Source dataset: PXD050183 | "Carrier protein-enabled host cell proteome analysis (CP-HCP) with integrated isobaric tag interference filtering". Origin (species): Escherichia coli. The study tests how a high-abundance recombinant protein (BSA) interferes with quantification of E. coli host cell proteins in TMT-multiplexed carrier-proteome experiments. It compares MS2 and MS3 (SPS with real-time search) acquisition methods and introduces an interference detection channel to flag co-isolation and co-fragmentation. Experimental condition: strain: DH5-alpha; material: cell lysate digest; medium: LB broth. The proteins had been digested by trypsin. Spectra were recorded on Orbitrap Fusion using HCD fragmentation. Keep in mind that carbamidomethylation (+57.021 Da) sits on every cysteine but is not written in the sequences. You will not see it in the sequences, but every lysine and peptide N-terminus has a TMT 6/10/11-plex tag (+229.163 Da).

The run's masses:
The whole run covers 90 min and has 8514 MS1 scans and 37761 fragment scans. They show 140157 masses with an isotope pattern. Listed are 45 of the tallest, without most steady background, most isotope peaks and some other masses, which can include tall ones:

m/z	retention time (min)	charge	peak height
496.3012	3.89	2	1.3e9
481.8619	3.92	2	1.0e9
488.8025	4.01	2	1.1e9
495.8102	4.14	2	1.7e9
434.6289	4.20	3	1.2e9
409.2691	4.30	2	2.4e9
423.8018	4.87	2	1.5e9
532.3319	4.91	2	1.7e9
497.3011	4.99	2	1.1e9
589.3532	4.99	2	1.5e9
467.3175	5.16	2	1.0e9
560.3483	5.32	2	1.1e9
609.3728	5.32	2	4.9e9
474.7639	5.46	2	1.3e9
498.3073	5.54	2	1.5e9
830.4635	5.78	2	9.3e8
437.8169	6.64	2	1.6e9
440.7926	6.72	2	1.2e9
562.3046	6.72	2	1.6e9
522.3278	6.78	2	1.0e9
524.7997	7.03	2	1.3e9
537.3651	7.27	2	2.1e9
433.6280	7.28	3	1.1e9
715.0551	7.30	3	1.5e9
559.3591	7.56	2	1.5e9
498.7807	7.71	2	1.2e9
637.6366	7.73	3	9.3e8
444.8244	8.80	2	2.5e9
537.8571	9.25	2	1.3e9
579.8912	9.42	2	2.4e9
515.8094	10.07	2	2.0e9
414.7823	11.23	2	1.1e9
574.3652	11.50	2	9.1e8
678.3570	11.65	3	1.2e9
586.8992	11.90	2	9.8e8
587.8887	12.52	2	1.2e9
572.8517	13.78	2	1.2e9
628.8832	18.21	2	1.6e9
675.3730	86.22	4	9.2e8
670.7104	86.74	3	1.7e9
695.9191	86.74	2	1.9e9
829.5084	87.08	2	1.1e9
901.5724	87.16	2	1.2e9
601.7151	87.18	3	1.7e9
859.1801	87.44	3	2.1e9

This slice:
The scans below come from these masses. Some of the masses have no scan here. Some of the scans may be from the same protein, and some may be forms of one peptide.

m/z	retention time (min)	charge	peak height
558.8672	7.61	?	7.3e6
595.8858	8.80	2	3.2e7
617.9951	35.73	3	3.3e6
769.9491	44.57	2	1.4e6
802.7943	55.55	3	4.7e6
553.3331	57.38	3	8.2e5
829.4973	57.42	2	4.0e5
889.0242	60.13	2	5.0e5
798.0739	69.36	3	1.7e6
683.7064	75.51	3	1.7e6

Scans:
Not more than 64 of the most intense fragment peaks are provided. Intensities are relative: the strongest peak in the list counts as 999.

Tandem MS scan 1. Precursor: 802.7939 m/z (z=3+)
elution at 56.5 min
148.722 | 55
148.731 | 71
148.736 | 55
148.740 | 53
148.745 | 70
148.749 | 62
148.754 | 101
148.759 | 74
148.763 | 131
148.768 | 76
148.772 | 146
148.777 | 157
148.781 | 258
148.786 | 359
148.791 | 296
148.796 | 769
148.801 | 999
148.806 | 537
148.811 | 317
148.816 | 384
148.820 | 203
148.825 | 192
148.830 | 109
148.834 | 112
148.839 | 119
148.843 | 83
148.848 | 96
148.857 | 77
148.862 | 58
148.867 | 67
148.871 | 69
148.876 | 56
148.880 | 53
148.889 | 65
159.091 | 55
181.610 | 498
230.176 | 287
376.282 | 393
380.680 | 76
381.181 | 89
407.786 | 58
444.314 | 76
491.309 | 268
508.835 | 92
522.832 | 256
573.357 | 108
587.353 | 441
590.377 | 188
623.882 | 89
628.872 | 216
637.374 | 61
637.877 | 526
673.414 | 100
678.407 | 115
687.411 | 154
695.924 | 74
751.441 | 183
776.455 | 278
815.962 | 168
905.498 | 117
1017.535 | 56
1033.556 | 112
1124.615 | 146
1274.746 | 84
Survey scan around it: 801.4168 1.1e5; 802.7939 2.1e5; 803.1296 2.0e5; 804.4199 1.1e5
Peak assignments: 376.282 y1+; 491.309 y2+; 590.377 y3+; 776.455 y4+; 905.498 y5+; 1033.556 y6+; 407.786 b3++; 522.832 b5++; 587.353 b6++; 1274.746 b7+; 637.877 b7++; 687.411 b8++; 751.441 b9++; 815.962 b10++; 573.357 y3-NH3+; 628.872 b7-H2O++; 678.407 b8-H2O++; 159.091 immonium W
Top hit: KLNTEETVQEWVDK, 99%
Source protein: Tyrosine--tRNA ligase (tyrS, P0AGK0)

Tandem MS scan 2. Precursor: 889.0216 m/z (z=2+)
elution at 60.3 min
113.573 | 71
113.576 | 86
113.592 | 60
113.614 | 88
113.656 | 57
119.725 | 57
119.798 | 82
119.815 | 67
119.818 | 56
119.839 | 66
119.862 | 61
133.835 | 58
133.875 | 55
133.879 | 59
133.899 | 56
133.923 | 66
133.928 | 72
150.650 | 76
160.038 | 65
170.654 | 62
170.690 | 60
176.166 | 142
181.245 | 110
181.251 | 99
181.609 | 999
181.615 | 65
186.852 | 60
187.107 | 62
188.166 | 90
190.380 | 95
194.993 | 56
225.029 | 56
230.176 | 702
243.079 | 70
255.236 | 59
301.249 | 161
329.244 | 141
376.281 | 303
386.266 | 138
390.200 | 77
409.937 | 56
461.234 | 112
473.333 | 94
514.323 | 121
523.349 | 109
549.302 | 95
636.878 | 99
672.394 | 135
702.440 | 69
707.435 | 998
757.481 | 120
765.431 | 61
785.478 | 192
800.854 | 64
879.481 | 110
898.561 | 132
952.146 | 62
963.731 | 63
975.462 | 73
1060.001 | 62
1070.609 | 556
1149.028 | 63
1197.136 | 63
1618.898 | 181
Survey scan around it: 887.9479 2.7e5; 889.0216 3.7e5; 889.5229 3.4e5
Peak assignments: 376.281 y1+; 523.349 y2+; 707.435 y4+; 879.481 y6+; 329.244 b1+; 386.266 b2+; 514.323 b4+; 672.394 b6+; 785.478 b7+; 898.561 b8+; 1070.609 b10+; 301.249 a1+; 757.481 a7+
Top hit: VGGATGLIGDPSFK, 99%
Source protein: Tyrosine--tRNA ligase (tyrS, P0AGK0)

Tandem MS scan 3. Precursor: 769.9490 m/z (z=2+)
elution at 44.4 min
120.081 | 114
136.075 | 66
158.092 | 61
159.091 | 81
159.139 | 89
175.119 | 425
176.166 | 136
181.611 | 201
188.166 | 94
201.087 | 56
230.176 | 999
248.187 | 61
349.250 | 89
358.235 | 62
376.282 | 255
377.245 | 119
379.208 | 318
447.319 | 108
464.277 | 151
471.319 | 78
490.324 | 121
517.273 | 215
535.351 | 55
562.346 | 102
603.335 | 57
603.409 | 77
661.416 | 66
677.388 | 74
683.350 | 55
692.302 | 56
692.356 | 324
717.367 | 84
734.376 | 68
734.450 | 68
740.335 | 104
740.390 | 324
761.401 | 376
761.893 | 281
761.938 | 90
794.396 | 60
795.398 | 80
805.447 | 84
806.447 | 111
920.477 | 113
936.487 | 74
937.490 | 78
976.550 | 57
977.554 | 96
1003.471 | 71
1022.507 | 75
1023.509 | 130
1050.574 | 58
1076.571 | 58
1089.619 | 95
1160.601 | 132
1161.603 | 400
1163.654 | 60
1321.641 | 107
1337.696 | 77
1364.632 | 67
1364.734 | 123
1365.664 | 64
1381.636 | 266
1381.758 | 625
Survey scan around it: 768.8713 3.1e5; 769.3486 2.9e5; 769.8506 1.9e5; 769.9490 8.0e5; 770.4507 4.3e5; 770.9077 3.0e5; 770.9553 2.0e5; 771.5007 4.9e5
Peak assignments: 376.282 y1+; 490.324 y2+; 603.409 y3+; 734.450 y4+; 976.550 y6+; 377.245 b1+; 464.277 b2+; 677.388 b4+; 805.447 b5+; 936.487 b6+; 349.250 a1+; 535.351 a3+; 120.081 immonium F; 937.490 b6+ 13C
Top hit: FSVNQMINK, 90%
Source protein: Tyrosine--tRNA ligase (tyrS, P0AGK0)

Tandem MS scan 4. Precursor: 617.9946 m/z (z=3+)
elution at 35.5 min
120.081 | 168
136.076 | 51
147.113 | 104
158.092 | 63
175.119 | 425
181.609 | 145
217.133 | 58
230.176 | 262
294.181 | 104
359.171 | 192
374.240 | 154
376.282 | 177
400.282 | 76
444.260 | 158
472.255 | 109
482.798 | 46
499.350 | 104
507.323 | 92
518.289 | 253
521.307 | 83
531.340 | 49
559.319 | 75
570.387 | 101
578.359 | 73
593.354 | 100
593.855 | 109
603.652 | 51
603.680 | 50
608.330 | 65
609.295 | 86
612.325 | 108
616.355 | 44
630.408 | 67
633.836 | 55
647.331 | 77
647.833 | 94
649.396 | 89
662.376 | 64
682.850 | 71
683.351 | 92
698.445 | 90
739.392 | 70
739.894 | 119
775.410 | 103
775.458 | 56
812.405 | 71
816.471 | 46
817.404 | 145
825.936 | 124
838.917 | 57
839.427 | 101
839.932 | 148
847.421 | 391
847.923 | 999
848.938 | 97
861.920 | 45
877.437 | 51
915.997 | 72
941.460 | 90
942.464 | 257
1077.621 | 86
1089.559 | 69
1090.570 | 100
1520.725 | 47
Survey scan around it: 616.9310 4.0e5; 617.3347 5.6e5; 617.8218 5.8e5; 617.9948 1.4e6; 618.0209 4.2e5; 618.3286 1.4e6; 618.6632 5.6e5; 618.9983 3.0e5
Peak assignments: 175.119 y1+; 559.319 y5+; 817.404 y7+; 400.282 b2+; 499.350 b3+; 570.387 b4+; 698.445 b5+; 158.092 y1-NH3+; 612.325 precursor-NH3+++
Top hit: GLVAQVTDEEALAER with a sodium ion in place of a proton (+21.982 Da) (unlocalised), 90%
Source protein: Tyrosine--tRNA ligase (tyrS, P0AGK0)

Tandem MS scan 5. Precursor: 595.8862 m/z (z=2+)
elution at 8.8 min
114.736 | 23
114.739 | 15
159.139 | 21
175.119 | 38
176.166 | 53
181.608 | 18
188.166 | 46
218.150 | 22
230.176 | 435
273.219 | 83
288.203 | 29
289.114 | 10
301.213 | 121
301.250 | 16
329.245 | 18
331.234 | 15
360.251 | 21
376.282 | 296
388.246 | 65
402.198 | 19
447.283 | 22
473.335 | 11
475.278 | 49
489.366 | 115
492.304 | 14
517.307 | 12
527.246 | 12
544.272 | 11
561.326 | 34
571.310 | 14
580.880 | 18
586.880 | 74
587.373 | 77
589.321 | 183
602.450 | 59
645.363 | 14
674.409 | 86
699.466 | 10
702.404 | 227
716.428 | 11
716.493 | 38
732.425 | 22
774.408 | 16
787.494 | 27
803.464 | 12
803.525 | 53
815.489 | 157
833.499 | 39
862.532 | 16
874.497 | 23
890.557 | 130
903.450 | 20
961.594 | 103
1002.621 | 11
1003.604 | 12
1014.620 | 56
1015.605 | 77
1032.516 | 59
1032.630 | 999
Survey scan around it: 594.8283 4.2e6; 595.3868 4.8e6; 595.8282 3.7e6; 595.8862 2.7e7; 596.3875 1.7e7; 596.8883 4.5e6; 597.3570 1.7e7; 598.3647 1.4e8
Peak assignments: 376.282 y1+; 489.366 y2+; 602.450 y3+; 716.493 y4+; 803.525 y5+; 890.557 y6+; 301.213 b1+; 388.246 b2+; 475.278 b3+; 589.321 b4+; 702.404 b5+; 815.489 b6+; 699.466 y4-NH3+; 571.310 b4-H2O+; 273.219 a1+; 360.251 a2+; 447.283 a3+; 561.326 a4+; 674.409 a5+; 787.494 a6+; 586.880 precursor-H2O++; 587.373 precursor-NH3++
Top hit: ASSNLIK, 99%
Source protein: Tyrosine--tRNA ligase (tyrS, P0AGK0)

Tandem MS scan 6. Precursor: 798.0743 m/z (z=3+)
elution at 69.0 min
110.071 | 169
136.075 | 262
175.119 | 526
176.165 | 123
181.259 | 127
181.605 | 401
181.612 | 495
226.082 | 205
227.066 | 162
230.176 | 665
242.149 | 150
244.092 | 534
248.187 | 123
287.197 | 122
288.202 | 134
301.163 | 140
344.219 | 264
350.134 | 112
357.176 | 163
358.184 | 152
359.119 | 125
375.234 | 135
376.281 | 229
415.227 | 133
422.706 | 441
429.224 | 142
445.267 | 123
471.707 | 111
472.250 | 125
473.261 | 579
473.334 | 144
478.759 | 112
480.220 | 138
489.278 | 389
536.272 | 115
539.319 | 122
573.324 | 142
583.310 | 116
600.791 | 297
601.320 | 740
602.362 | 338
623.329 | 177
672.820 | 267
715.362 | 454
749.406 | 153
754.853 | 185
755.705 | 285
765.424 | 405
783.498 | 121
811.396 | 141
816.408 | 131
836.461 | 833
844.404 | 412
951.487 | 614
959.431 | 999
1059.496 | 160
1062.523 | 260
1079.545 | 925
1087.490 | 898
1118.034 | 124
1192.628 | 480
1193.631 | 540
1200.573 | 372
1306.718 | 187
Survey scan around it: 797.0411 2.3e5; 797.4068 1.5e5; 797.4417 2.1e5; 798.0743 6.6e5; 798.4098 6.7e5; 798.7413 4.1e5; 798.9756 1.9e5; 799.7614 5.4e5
Peak assignments: 175.119 y1+; 288.202 y2+; 375.234 y3+; 489.278 y4+; 602.362 y5+; 765.424 y6+; 836.461 y7+; 951.487 y8+; 1079.545 y9+; 1192.628 y10+; 287.197 b1+; 344.219 b2+; 473.261 b3+; 601.320 b4+; 715.362 b5+; 844.404 b6+; 959.431 b7+; 1087.490 b8+; 1200.573 b9+; 472.250 y4-NH3+; 1062.523 y9-NH3+; 583.310 b4-H2O+; 445.267 a3+; 816.408 a6+; 1059.496 a8+; 226.082 int(NE-H2O); 242.149 int(QL); 244.092 int(NE); 350.134 int(DAY); 357.176 int(DQL); 359.119 int(NED); 136.075 immonium Y; 1193.631 y10+ 13C
Top hit: GGEQNEDQLLQDAYLNSLR, 99%
Source protein: O-acetyl-ADP-ribose deacetylase (ymdB, P0A8D8)

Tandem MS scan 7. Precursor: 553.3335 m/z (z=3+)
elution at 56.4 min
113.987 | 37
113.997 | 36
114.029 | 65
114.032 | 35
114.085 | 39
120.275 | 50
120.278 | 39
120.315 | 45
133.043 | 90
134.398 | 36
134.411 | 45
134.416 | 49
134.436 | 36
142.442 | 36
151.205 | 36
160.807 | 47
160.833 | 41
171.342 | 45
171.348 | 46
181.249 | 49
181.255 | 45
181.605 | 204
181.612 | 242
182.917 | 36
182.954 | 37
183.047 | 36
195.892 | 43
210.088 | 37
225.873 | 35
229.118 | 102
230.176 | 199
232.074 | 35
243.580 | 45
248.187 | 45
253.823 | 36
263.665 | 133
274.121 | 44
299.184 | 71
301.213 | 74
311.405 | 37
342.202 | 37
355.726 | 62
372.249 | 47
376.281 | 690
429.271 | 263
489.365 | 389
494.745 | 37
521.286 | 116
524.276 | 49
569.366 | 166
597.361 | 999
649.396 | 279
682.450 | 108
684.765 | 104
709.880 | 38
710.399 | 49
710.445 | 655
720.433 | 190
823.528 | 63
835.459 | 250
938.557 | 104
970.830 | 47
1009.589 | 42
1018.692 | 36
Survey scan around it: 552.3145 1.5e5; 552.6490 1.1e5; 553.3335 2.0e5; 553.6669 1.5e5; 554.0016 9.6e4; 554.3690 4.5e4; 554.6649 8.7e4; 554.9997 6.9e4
Peak assignments: 376.281 y1+; 489.365 y2+; 649.396 y3+; 720.433 y4+; 835.459 y5+; 301.213 b1+; 372.249 b2+; 429.271 b3+; 597.361 b5+; 710.445 b6+; 823.528 b7+; 938.557 b8+; 1009.589 b9+; 569.366 a5+; 682.450 a6+; 133.043 immonium C(cam)
Top hit: AAGPALLDACLK, 99%
Source protein: O-acetyl-ADP-ribose deacetylase (ymdB, P0A8D8)

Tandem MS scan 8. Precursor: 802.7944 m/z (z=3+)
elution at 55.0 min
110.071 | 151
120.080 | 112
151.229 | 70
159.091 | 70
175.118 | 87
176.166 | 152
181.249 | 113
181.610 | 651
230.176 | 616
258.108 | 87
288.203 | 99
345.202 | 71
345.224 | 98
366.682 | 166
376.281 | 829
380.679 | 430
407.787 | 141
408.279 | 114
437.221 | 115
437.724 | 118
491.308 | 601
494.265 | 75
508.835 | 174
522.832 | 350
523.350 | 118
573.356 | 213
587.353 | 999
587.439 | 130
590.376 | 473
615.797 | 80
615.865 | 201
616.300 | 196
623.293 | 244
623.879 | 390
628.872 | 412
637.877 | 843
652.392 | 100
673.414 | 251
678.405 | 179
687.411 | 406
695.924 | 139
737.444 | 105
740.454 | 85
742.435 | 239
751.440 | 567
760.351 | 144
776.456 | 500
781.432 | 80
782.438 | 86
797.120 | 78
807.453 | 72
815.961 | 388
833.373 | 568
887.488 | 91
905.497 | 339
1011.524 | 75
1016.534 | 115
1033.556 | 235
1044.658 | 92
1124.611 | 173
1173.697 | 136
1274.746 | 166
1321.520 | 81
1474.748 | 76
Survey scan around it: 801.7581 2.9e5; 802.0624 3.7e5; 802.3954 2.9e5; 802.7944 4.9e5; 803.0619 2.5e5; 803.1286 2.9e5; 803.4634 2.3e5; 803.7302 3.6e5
The same precursor as scan 1, but 2 min earlier. The peaks in common include that scan's b9++, b10++, y1+, y2+, y3+, y4+, y5+ and y6+.
Peak assignments: 376.281 y1+; 491.308 y2+; 590.376 y3+; 776.456 y4+; 905.497 y5+; 1033.556 y6+; 587.439 b1+; 407.787 b3++; 1044.658 b5+; 522.832 b5++; 1173.697 b6+; 587.353 b6++; 1274.746 b7+; 637.877 b7++; 687.411 b8++; 751.440 b9++; 815.961 b10++; 573.356 y3-NH3+; 887.488 y5-H2O+; 1016.534 y6-NH3+; 1474.748 y10-NH3+; 628.872 b7-H2O++; 678.405 b8-H2O++; 742.435 b9-H2O++; 807.453 b10-NH3++; 797.120 precursor-NH3+++; 159.091 immonium W
Top hit: KLNTEETVQEWVDK, 99%
Source protein: Tyrosine--tRNA ligase (tyrS, P0AGK0)

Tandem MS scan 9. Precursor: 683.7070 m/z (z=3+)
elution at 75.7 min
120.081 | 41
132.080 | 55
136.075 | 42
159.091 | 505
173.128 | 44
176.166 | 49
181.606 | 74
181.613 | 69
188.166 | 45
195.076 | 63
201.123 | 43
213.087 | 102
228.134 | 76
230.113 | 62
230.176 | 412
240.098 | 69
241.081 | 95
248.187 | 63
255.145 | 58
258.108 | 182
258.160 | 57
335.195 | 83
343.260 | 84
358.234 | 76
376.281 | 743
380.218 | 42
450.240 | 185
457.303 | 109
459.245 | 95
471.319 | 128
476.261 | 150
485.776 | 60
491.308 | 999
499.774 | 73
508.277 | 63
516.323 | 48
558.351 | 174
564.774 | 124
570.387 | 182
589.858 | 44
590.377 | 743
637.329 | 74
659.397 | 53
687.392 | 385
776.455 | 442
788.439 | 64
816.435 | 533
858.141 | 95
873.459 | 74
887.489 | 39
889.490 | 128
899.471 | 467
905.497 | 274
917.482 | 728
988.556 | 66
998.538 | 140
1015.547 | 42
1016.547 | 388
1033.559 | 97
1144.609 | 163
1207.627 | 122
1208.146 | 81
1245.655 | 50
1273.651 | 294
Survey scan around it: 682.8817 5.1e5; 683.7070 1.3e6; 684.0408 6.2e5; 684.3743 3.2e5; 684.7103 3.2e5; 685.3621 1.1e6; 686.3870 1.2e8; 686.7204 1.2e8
Relative to scan 1, this peptide measures about 357.26 Da lighter. The peaks in common include scan 1's y1+, y2+, y3+, y4+, y5+ and y6+. Moved by the same mass: scan 1's b7+ to 917.482 (b6+ here).
Peak assignments: 376.281 y1+; 491.308 y2+; 590.377 y3+; 776.455 y4+; 905.497 y5+; 1033.559 y6+; 343.260 b1+; 457.303 b2+; 558.351 b3+; 687.392 b4+; 816.435 b5+; 917.482 b6+; 1016.547 b7+; 1144.609 b8+; 1273.651 b9+; 380.218 y4-NH3++; 887.489 y5-H2O+; 1015.547 y6-H2O+; 508.277 y6-H2O++; 899.471 b6-H2O+; 998.538 b7-H2O+; 659.397 a4+; 788.439 a5+; 889.490 a6+; 988.556 a7+; 1245.655 a9+; 173.128 int(TV-CO); 201.123 int(TV); 228.134 int(VQ); 230.113 int(QE-CO); 240.098 int(QE-H2O); 258.108 int(QE); 159.091 immonium W
Top hit: LNTEETVQEWVDK, 99%
Source protein: Tyrosine--tRNA ligase (tyrS, P0AGK0)

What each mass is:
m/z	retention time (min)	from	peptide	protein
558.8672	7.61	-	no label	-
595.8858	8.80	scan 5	ASSNLIK	tyrS
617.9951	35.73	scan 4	GLVAQVTDEEALAER with a sodium ion in place of a proton (+21.982 Da) (unlocalised)	tyrS
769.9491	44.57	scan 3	FSVNQMINK	tyrS
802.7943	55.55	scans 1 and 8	KLNTEETVQEWVDK	tyrS
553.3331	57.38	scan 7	AAGPALLDACLK	ymdB
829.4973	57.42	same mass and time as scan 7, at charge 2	AAGPALLDACLK	ymdB
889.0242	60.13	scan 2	VGGATGLIGDPSFK	tyrS
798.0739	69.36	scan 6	GGEQNEDQLLQDAYLNSLR	ymdB
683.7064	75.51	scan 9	LNTEETVQEWVDK	tyrS

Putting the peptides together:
- Scans 1, 2, 3, 4, 5, 8 and 9: 6 peptides of Tyrosine--tRNA ligase (tyrS, P0AGK0). These scans cover residues 2-8, 14-28, 72-85, 90-103 and 146-154 of its 424 residues.
- Scans 6 and 7: 2 peptides of O-acetyl-ADP-ribose deacetylase (ymdB, P0A8D8). These scans cover residues 41-52 and 88-106 of its 177 residues.